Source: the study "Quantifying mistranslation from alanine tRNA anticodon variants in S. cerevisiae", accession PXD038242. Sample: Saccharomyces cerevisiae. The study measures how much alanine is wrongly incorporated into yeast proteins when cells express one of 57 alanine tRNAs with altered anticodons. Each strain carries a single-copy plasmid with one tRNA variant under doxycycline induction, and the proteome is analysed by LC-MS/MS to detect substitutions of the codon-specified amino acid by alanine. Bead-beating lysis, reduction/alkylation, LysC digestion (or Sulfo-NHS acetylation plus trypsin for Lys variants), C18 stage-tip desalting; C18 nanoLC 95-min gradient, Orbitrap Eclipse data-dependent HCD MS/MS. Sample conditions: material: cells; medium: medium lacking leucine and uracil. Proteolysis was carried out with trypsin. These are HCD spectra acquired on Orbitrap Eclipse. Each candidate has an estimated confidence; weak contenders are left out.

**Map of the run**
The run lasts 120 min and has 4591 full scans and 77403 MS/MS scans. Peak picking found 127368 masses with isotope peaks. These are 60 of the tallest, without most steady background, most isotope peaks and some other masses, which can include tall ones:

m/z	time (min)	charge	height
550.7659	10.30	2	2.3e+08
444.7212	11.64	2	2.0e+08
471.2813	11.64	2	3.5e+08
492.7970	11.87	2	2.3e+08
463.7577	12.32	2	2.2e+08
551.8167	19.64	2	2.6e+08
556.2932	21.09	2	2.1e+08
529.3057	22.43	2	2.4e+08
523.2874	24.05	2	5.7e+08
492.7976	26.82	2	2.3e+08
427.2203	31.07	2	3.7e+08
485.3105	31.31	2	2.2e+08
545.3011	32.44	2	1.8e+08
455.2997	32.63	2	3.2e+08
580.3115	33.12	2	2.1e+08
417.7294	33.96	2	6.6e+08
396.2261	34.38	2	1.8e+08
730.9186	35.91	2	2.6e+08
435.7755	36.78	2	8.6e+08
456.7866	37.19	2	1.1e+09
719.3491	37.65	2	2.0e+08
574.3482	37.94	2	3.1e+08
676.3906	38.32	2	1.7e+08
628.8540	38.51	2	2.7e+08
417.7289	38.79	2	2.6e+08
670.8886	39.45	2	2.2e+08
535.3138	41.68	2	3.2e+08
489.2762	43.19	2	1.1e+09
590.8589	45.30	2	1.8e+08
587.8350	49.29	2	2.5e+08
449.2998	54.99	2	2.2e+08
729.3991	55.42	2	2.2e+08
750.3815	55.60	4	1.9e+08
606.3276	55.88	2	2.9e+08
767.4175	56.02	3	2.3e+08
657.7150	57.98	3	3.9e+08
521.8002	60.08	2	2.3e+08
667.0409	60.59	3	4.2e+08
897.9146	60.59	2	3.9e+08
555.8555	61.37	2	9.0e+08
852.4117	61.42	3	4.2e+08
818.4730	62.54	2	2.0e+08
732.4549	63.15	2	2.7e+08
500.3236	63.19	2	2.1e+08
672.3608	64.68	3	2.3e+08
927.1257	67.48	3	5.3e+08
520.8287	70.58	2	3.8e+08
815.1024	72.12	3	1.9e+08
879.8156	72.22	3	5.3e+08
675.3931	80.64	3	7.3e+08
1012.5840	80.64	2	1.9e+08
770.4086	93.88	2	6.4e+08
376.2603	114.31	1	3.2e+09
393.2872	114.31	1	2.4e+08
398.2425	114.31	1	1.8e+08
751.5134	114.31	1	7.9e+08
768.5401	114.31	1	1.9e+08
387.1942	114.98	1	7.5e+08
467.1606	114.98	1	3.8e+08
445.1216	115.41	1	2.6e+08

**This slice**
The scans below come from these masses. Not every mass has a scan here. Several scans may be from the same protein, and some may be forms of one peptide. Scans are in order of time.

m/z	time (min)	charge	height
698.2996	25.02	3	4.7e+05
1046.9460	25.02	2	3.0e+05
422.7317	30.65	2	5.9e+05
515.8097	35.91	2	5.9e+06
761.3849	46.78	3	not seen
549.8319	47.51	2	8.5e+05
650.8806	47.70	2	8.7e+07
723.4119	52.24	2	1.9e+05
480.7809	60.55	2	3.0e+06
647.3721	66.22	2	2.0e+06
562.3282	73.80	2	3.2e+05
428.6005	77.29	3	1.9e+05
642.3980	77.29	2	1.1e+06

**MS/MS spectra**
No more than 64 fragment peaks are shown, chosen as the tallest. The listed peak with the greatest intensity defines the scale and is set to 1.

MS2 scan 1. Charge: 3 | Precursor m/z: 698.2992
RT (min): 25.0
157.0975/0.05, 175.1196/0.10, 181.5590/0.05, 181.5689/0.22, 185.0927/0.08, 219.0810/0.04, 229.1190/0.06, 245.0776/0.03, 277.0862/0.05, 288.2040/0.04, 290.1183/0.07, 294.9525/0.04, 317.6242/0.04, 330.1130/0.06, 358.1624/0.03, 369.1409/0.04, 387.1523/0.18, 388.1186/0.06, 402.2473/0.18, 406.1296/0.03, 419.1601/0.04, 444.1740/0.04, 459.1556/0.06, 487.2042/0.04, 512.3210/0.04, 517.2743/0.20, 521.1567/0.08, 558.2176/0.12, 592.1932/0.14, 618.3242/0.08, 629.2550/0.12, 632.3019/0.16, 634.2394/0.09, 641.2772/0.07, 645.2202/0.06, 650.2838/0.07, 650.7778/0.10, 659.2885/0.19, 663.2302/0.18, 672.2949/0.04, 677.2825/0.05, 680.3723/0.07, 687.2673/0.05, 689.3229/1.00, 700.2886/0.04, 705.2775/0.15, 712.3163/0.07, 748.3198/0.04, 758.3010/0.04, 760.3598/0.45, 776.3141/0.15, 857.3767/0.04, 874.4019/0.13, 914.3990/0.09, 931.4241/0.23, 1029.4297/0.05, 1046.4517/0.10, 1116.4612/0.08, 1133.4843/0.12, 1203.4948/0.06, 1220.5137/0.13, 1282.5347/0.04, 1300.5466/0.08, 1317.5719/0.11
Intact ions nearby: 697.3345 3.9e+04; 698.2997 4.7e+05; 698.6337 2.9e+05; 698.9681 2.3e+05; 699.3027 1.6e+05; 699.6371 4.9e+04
Peak identities: y1 175.1196, y2 288.2040, y3 402.2473, y4 517.2743, y5 632.3019, y6 689.3229, y7 760.3598, y8 874.4019, y9 931.4241, y10 1046.4517, y11 1133.4843, y12 1220.5137, y13 1317.5719, y13^2+ 659.2885, b2 229.1190, b3 358.1624, b4 487.2042, b5 634.2394, b6 705.2775, b7 776.3141, y6-17 672.2949, y8-17 857.3767, y9-17 914.3990, y11-17 1116.4612, y12-17 1203.4948, y13-17 1300.5466, y13-18^2+ 650.2838, y13-17^2+ 650.7778, b6-64 641.2772, b6-18 687.2673, b7-64 712.3163, b7-18 758.3010, b10-18 1029.4297, a6 677.2825, a7 748.3198, internal PS-28 157.0975, internal PS 185.0927, internal M[Oxidation]A 219.0810, internal DE 245.0776, internal EM[Oxidation] 277.0862, internal M[Oxidation]AA 290.1183, internal PSSD 387.1523, internal EEM[Oxidation]-18 388.1186, internal EEM[Oxidation] 406.1296, internal EM[Oxidation]AA 419.1601, internal PSSDG 444.1740, internal DEEM[Oxidation] 521.1567, internal PSSDGN 558.2176
Candidate sequences:
* IDEEM[Oxidation]AAPSSDGNAGDDNLR (confident, 99%)
Protein: Vacuolar lysine transporter YPQ1 (YPQ1, Q12010)

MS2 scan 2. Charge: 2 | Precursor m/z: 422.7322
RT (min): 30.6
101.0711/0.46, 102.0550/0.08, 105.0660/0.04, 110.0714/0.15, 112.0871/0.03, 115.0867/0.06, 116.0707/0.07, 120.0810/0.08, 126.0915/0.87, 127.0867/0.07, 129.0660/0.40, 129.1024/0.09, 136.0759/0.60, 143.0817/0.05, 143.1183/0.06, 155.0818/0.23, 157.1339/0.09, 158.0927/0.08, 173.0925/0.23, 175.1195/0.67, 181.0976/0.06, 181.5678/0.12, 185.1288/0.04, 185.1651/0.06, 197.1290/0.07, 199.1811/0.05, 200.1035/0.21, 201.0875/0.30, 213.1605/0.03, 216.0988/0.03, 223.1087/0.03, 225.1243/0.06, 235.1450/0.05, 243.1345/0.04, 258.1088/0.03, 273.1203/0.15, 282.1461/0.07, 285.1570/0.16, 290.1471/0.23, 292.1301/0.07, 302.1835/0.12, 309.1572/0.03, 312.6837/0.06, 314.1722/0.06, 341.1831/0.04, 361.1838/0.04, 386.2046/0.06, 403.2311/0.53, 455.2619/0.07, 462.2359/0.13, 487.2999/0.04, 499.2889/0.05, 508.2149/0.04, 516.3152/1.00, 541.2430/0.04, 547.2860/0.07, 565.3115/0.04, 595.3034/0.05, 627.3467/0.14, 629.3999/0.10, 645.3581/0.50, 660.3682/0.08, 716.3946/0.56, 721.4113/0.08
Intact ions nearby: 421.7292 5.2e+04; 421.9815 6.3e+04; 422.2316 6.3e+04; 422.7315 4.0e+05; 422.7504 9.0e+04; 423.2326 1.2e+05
Peak identities: y1 175.1195, y2 290.1471, y3 403.2311, y4 516.3152, y5 645.3581, y6 716.3946, b2 129.0660, b3 200.1035, y1-17 158.0927, y2-17 273.1203, y3-17 386.2046, y4-17 499.2889, y5-18 627.3467, a2 101.0711, internal AA-28 115.0867, internal AA 143.0817, internal AE-28 173.0925, internal AE 201.0875, internal EL-18 225.1243, internal EL 243.1345, internal AEL 314.1722, imm E 102.0550, imm R-17 112.0871
Candidate sequences:
* GAAELLDR (confident, 99%)
Protein: Vacuole morphology and inheritance protein 14 (VAC14, Q06708)

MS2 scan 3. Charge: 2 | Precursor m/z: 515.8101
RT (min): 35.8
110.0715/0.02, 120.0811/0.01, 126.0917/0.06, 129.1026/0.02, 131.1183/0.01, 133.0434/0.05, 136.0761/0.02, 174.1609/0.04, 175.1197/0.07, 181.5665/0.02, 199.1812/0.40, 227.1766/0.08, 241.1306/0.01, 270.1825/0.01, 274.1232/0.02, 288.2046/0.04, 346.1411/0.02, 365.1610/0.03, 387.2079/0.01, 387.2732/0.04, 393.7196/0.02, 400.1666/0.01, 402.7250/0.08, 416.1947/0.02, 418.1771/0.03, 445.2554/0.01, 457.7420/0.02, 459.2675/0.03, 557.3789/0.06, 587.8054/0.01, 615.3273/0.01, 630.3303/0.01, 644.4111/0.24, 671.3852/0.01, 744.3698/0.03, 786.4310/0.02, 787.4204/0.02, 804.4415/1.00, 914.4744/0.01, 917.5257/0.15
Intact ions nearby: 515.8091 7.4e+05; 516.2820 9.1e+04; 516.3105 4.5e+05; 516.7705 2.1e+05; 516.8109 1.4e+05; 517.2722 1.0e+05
Peak identities: y1 175.1197, y2 288.2046, y3 387.2732, y4 557.3789, y5 644.4111, y6 804.4415, y6^2+ 402.7250, y7 917.5257, y7^2+ 459.2675, b2 227.1766, b3 387.2079, y6-18 786.4310, y6-17 787.4204, y6-18^2+ 393.7196, a2 199.1812, internal K[Acetyl]V 270.1825, internal IC[Carbamidomethyl] 274.1232, internal C[Carbamidomethyl]SK[Acetyl]-18 400.1666, internal C[Carbamidomethyl]SK[Acetyl] 418.1771, imm K(ac)-17 126.0917, imm C(cam) 133.0434
Candidate sequences:
* IIC[Carbamidomethyl]SK[Acetyl]VIR (confident, 99%)
Protein: Translation initiation factor RLI1 (RLI1, Q03195)

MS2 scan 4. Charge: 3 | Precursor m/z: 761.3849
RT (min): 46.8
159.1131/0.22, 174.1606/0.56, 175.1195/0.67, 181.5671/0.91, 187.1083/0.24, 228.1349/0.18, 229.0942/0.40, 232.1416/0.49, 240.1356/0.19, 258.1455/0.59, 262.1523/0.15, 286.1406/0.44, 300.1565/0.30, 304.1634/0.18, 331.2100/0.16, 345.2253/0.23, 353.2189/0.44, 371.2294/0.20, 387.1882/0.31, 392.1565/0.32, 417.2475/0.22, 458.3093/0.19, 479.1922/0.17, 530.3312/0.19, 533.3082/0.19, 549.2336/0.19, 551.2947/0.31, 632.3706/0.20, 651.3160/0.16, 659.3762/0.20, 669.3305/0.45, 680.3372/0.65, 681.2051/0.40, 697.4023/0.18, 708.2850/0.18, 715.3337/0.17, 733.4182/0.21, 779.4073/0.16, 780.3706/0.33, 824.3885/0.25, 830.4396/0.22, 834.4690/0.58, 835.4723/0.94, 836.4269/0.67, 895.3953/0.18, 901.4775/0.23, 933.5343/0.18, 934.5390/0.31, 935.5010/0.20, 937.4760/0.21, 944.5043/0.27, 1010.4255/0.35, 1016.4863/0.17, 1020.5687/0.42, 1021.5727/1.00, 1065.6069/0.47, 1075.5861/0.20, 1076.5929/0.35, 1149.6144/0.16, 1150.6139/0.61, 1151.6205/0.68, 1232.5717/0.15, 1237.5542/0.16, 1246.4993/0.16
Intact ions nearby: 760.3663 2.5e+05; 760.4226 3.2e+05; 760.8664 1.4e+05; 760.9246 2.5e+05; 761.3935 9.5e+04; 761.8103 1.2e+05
Peak identities: y1 175.1195, y7 830.4396, y8 901.4775, y11 1232.5717, y18^2+ 1016.4863, b7 824.3885, b8 937.4760
Candidate sequences:
* HLTSQEQLLDSEATSQEPLR (fairly confident, 90%)
Protein: Vacuole morphology and inheritance protein 14 (VAC14, Q06708)

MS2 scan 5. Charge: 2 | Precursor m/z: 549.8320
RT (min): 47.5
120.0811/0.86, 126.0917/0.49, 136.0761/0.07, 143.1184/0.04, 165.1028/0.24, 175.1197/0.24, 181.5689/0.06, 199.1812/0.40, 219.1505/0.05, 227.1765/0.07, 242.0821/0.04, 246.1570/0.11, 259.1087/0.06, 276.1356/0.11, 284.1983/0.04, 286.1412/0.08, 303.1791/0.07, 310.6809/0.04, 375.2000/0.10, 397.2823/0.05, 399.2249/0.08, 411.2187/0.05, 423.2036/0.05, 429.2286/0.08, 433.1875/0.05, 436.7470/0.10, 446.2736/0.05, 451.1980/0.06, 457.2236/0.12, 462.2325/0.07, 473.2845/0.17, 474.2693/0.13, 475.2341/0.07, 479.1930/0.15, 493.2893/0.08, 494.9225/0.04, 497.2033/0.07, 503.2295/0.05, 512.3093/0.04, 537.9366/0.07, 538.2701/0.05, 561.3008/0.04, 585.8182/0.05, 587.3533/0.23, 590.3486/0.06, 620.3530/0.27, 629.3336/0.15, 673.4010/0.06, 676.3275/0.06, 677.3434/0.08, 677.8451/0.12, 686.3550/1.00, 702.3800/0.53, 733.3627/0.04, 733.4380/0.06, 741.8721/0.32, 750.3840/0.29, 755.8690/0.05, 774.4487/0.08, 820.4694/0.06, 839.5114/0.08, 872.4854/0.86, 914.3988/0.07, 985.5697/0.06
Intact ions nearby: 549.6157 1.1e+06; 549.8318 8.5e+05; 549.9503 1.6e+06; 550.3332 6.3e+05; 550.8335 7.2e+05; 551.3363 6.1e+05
Peak identities: y1 175.1197, y3 375.2000, y4 474.2693, y5 587.3533, y6 702.3800, y7 872.4854, y7^2+ 436.7470, y8 985.5697, y8^2+ 493.2893, b2 227.1765, b3 397.2823, b4 512.3093, a2 199.1812, internal IVA 284.1983, internal IK[Acetyl]D 399.2249, imm K(ac)-17 126.0917, imm K(ac) 143.1184
Candidate sequences:
* LIK[Acetyl]DIVAER (confident, 99%)
Protein: Vacuole morphology and inheritance protein 14 (VAC14, Q06708)

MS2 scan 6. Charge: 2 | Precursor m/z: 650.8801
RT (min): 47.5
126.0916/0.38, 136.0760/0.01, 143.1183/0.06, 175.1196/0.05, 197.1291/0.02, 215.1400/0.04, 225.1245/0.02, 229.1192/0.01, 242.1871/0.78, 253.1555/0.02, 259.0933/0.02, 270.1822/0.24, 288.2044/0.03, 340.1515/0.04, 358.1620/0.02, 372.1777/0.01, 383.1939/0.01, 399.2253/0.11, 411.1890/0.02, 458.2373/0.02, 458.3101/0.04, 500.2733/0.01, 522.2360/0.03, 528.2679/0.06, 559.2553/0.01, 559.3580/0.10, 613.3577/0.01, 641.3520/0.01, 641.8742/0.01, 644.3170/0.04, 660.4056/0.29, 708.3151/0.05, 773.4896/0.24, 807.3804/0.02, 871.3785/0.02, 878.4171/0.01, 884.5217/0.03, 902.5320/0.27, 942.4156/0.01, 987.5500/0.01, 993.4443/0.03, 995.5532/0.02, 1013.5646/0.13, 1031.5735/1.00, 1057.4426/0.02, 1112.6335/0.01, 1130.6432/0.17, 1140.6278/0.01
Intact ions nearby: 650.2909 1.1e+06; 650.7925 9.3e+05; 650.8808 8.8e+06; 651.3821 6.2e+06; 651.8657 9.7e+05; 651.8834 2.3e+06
Peak identities: y1 175.1196, y2 288.2044, y5 559.3580, y10 1130.6432, b4 500.2733, b9 1013.5646, y10-18 1112.6335, b9-18 995.5532, a1 143.1183, precursor-18^2+ 641.8742, imm K(ac)-17 126.0916
Candidate sequences:
* K[Acetyl]LSEEIASLLR (tentative, 50%)
* anything else (tentative, 50%)
Protein: Putative cyclin-dependent kinase inhibitor SPL2 (SPL2, P38839), if the peptide is right
Probably co-isolated: ELDAYWAEM[Oxidation]R [z=2] - b3 358.1620, y4 522.2360, y5 708.3151, y6 871.3785, y7 942.4156, y8 1057.4426

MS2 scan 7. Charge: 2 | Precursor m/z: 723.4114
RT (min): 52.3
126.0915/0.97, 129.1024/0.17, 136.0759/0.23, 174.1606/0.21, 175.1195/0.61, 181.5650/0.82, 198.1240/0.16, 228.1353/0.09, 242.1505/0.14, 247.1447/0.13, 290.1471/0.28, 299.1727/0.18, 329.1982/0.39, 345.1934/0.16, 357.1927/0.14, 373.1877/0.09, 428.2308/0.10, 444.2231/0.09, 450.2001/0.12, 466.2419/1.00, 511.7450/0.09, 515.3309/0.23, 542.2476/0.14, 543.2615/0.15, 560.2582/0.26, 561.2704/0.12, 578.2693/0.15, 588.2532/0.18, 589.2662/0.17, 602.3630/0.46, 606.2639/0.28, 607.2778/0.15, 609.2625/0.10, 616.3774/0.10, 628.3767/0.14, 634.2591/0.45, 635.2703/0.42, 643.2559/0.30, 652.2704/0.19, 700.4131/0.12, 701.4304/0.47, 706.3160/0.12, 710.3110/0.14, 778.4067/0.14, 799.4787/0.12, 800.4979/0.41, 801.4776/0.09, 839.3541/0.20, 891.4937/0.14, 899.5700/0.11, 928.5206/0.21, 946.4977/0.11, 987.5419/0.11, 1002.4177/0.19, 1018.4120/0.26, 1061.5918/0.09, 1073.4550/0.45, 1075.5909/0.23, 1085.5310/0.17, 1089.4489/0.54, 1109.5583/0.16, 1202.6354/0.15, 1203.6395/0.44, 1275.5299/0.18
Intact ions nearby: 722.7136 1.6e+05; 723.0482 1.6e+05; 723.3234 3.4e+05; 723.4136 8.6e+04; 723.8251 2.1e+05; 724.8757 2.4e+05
Peak identities: y1 175.1195, y5 700.4131, y6 799.4787, y7 928.5206, y8 1075.5909, imm K(ac)-17 126.0915
Candidate sequences:
* VTK[Acetyl]FEVNQLK[Acetyl]R (tentative, 40%)
* anything else (tentative, 60%)
Protein: Transcription initiation factor TFIID subunit 8 (TAF8, Q03750), if the peptide is right

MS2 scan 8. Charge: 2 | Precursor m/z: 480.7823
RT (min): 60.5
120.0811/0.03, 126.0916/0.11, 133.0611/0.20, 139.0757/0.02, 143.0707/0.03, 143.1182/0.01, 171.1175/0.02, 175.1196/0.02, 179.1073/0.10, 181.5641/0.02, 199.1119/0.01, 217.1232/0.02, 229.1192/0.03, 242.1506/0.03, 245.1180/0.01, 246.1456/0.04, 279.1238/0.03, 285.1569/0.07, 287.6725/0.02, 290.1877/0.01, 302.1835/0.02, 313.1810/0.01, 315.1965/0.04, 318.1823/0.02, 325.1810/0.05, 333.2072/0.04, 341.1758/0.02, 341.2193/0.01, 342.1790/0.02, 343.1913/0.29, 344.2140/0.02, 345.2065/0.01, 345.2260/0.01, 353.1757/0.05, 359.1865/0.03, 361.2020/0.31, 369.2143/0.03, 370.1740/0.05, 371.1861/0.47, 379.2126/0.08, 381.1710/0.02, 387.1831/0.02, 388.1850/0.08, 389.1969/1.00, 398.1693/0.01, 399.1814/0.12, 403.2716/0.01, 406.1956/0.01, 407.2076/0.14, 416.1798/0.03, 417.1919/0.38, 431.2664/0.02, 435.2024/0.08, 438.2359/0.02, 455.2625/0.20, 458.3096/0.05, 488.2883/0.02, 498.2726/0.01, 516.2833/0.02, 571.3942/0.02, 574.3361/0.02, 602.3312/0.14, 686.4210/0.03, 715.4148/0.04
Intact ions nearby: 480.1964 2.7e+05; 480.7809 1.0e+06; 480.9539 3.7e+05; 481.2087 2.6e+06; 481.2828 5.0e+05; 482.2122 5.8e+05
Peak identities: y1 133.0611, y2 246.1456, b2 285.1569, b3 455.2625, b4 602.3312, b5 715.4148, y2-17 229.1192, y3-18 341.2193, y4-18 488.2883, b3-17 438.2359, a4 574.3361, imm F 120.0811, imm K(ac)-17 126.0916, imm K(ac) 143.1182
Candidate sequences:
* NK[Acetyl]K[Acetyl]FILN (fairly confident, 85%)
* anything else (doubtful, 15%)
Protein: Vacuolar lysine transporter YPQ1 (YPQ1, Q12010)

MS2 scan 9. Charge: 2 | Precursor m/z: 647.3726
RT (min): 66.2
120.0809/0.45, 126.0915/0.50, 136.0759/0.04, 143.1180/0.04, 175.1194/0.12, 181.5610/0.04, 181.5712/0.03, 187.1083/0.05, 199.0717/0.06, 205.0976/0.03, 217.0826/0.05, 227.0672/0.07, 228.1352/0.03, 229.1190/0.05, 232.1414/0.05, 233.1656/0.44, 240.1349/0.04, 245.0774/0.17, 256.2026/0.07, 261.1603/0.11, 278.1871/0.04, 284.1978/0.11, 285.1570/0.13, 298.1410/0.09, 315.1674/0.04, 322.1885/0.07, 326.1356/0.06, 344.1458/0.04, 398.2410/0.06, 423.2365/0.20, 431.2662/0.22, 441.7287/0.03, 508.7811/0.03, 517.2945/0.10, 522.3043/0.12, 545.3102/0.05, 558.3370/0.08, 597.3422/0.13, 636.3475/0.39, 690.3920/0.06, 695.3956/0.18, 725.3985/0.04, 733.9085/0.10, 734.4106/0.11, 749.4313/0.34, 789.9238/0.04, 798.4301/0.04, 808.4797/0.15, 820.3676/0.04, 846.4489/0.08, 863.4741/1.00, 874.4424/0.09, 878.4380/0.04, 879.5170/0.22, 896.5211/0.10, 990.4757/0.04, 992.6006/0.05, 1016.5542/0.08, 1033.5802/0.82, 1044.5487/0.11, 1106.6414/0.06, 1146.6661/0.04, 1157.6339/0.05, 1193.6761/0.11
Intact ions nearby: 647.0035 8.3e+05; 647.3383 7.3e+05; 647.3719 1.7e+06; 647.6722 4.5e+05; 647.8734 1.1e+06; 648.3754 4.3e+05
Peak identities: y1 175.1194, y2 322.1885, y3 423.2365, y4 522.3043, y5 636.3475, y6 749.4313, y7 863.4741, y8 1033.5802, y8^2+ 517.2945, y9 1146.6661, b2 261.1603, b3 431.2662, b4 545.3102, y7-17 846.4489, y8-17 1016.5542, y8-17^2+ 508.7811, a2 233.1656, internal NL 228.1352, internal LK[Acetyl]-28 256.2026, internal LK[Acetyl] 284.1978, internal K[Acetyl]N 285.1570, internal NVT 315.1674, internal LK[Acetyl]N 398.2410, imm F 120.0809, imm K(ac)-17 126.0915, imm K(ac) 143.1180
Candidate sequences:
* FLK[Acetyl]NLNVTFR (confident, 99%)
Protein: Translation initiation factor RLI1 (RLI1, Q03195)
Probably co-isolated: EDVESSVSNLALHNLVGR [z=3] - y2 232.1414, b2 245.0774, b3 344.1458, y5 558.3370, y6 695.3956, y7 808.4797, y8 879.5170, y9 992.6006, y10 1106.6414, y11 1193.6761

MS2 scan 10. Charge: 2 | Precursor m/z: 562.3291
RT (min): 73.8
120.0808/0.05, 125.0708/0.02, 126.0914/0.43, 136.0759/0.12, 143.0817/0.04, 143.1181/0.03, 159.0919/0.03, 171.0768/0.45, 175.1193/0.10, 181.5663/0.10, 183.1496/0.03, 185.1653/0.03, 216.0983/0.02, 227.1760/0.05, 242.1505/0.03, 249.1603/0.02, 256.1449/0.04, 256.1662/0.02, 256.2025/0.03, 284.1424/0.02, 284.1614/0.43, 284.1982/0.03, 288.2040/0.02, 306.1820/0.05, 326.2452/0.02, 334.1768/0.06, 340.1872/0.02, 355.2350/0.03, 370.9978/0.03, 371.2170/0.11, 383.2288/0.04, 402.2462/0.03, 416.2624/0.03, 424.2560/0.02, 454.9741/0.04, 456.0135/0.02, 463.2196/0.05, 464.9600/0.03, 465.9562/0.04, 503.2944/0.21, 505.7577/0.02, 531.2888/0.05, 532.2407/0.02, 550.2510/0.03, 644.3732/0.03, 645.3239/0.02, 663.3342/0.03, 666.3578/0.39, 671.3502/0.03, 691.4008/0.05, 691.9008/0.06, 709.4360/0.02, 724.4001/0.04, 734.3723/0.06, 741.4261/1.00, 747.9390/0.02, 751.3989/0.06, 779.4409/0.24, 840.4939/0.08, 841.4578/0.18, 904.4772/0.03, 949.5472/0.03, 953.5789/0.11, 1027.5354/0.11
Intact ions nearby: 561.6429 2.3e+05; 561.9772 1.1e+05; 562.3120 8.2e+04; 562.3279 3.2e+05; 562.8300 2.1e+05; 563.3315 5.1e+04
Peak identities: y1 175.1193, y3 402.2462, y4 531.2888, y5 644.3732, y6 741.4261, y6^2+ 371.2170, y7 840.4939, y8 953.5789, b1 171.0768, b2 284.1614, b3 383.2288, y6-17 724.4001, a1 143.0817, a2 256.1662, a3 355.2350, internal PLE 340.1872
Candidate sequences:
* [Acetyl]-QLVPLELNR (confident, 98%)
Protein: Vacuolar lysine transporter YPQ1 (YPQ1, Q12010)

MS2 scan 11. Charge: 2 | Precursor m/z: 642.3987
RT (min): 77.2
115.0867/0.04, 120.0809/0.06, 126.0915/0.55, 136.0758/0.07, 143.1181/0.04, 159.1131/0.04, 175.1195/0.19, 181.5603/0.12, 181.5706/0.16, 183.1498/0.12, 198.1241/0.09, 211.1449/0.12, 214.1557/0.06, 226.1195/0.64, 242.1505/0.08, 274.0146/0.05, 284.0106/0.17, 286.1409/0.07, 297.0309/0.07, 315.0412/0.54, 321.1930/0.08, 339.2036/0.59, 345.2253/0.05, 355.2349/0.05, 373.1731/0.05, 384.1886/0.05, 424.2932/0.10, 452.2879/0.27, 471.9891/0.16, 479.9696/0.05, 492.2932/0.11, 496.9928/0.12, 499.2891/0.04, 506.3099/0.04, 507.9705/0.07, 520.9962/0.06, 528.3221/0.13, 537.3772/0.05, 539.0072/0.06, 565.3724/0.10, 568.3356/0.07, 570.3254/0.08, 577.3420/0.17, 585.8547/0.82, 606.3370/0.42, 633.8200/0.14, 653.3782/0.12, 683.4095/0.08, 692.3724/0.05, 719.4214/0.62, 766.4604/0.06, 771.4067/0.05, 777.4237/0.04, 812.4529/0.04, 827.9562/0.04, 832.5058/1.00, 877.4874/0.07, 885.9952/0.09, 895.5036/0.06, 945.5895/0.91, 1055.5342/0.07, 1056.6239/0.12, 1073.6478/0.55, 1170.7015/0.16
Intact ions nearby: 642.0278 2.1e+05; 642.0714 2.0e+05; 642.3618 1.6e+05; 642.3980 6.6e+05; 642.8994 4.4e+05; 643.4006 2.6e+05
Peak identities: y1 175.1195, y2 345.2253, y3 492.2932, y4 606.3370, y5 719.4214, y6 832.5058, y7 945.5895, y8 1073.6478, y9 1170.7015, y9^2+ 585.8547, b2 211.1449, b3 339.2036, b4 452.2879, b5 565.3724, y8-17 1056.6239, y9-17^2+ 577.3420, b3-18 321.1930, a2 183.1498, a4 424.2932, a5 537.3772, internal PQ-28 198.1241, internal QI-28 214.1557, internal PQ 226.1195, internal QI 242.1505, internal QIL 355.2349, imm F 120.0809, imm K(ac)-17 126.0915, imm K(ac) 143.1181
Candidate sequences:
* IPQILLNFK[Acetyl]R (confident, 99%)
Protein: Vacuolar lysine transporter YPQ1 (YPQ1, Q12010)
Probably co-isolated: QTC[Carbamidomethyl]EIFAFLR [z=2] - y4 506.3099, y5 653.3782, y6 766.4604, y7 895.5036, y8 1055.5342

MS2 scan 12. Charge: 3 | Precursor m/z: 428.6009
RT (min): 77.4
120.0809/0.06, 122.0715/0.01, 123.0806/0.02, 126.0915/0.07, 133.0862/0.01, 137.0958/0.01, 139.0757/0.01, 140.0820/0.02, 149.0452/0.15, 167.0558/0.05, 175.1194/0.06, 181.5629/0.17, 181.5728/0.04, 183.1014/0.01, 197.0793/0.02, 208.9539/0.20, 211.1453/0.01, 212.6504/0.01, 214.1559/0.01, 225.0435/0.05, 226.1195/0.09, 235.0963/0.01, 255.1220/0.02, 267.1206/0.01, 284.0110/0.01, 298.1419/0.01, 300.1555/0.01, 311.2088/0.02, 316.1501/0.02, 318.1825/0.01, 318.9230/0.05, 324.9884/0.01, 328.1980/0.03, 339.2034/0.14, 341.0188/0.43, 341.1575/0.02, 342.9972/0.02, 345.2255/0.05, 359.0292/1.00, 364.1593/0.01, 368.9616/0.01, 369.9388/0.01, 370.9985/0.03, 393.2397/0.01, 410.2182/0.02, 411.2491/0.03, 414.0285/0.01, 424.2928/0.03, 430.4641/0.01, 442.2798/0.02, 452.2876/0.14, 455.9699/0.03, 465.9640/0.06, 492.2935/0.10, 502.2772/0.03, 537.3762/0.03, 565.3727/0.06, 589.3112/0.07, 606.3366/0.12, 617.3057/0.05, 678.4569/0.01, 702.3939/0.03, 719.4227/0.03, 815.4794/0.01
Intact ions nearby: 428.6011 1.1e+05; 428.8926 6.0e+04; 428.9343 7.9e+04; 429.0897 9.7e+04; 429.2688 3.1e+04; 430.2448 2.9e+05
The same neutral mass as scan 11, at another charge and at about the same time. Recurring here: scan 11's b3, b4, b5, y1, y2, y3, y4 and y5.
Peak identities: y1 175.1194, y2 345.2255, y3 492.2935, y4 606.3366, y5 719.4227, b2 211.1453, b3 339.2034, b4 452.2876, b5 565.3727, b6 678.4569, y2-17 328.1980, y4-17 589.3112, y5-17 702.3939, y6-17 815.4794, a3 311.2088, a4 424.2928, a5 537.3762, imm F 120.0809, imm K(ac)-17 126.0915
Candidate sequences:
* IPQILLNFK[Acetyl]R (confident, 99%)
Protein: Vacuolar lysine transporter YPQ1 (YPQ1, Q12010)

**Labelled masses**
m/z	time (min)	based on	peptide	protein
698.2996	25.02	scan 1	IDEEM[Oxidation]AAPSSDGNAGDDNLR	YPQ1
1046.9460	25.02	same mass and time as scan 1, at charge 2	IDEEM[Oxidation]AAPSSDGNAGDDNLR	YPQ1
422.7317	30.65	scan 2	GAAELLDR	VAC14
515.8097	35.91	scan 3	IIC[Carbamidomethyl]SK[Acetyl]VIR	RLI1
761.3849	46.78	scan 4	HLTSQEQLLDSEATSQEPLR	VAC14
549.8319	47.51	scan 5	LIK[Acetyl]DIVAER	VAC14
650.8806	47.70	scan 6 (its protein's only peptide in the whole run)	K[Acetyl]LSEEIASLLR (uncertain)	SPL2, if the peptide is right (rests on one peptide)
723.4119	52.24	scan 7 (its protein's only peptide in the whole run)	VTK[Acetyl]FEVNQLK[Acetyl]R (only a guess)	TAF8, if the peptide is right (rests on one peptide)
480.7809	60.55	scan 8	NK[Acetyl]K[Acetyl]FILN	YPQ1
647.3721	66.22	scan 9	FLK[Acetyl]NLNVTFR	RLI1
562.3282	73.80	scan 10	[Acetyl]-QLVPLELNR	YPQ1
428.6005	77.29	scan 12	IPQILLNFK[Acetyl]R	YPQ1
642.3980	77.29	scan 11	IPQILLNFK[Acetyl]R	YPQ1

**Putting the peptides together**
- Scans 1, 8, 10, 11 and 12: 4 peptides of Vacuolar lysine transporter YPQ1 (YPQ1, Q12010). These scans cover residues 2-10, 138-157, 228-237 and 302-308 of its 308 residues.
- Scans 2, 4 and 5: 3 peptides of Vacuole morphology and inheritance protein 14 (VAC14, Q06708). These scans cover residues 145-161 and 356-375 of its 880 residues.
- Scans 3 and 9: 2 peptides of Translation initiation factor RLI1 (RLI1, Q03195). These scans cover residues 504-511 and 564-573 of its 608 residues.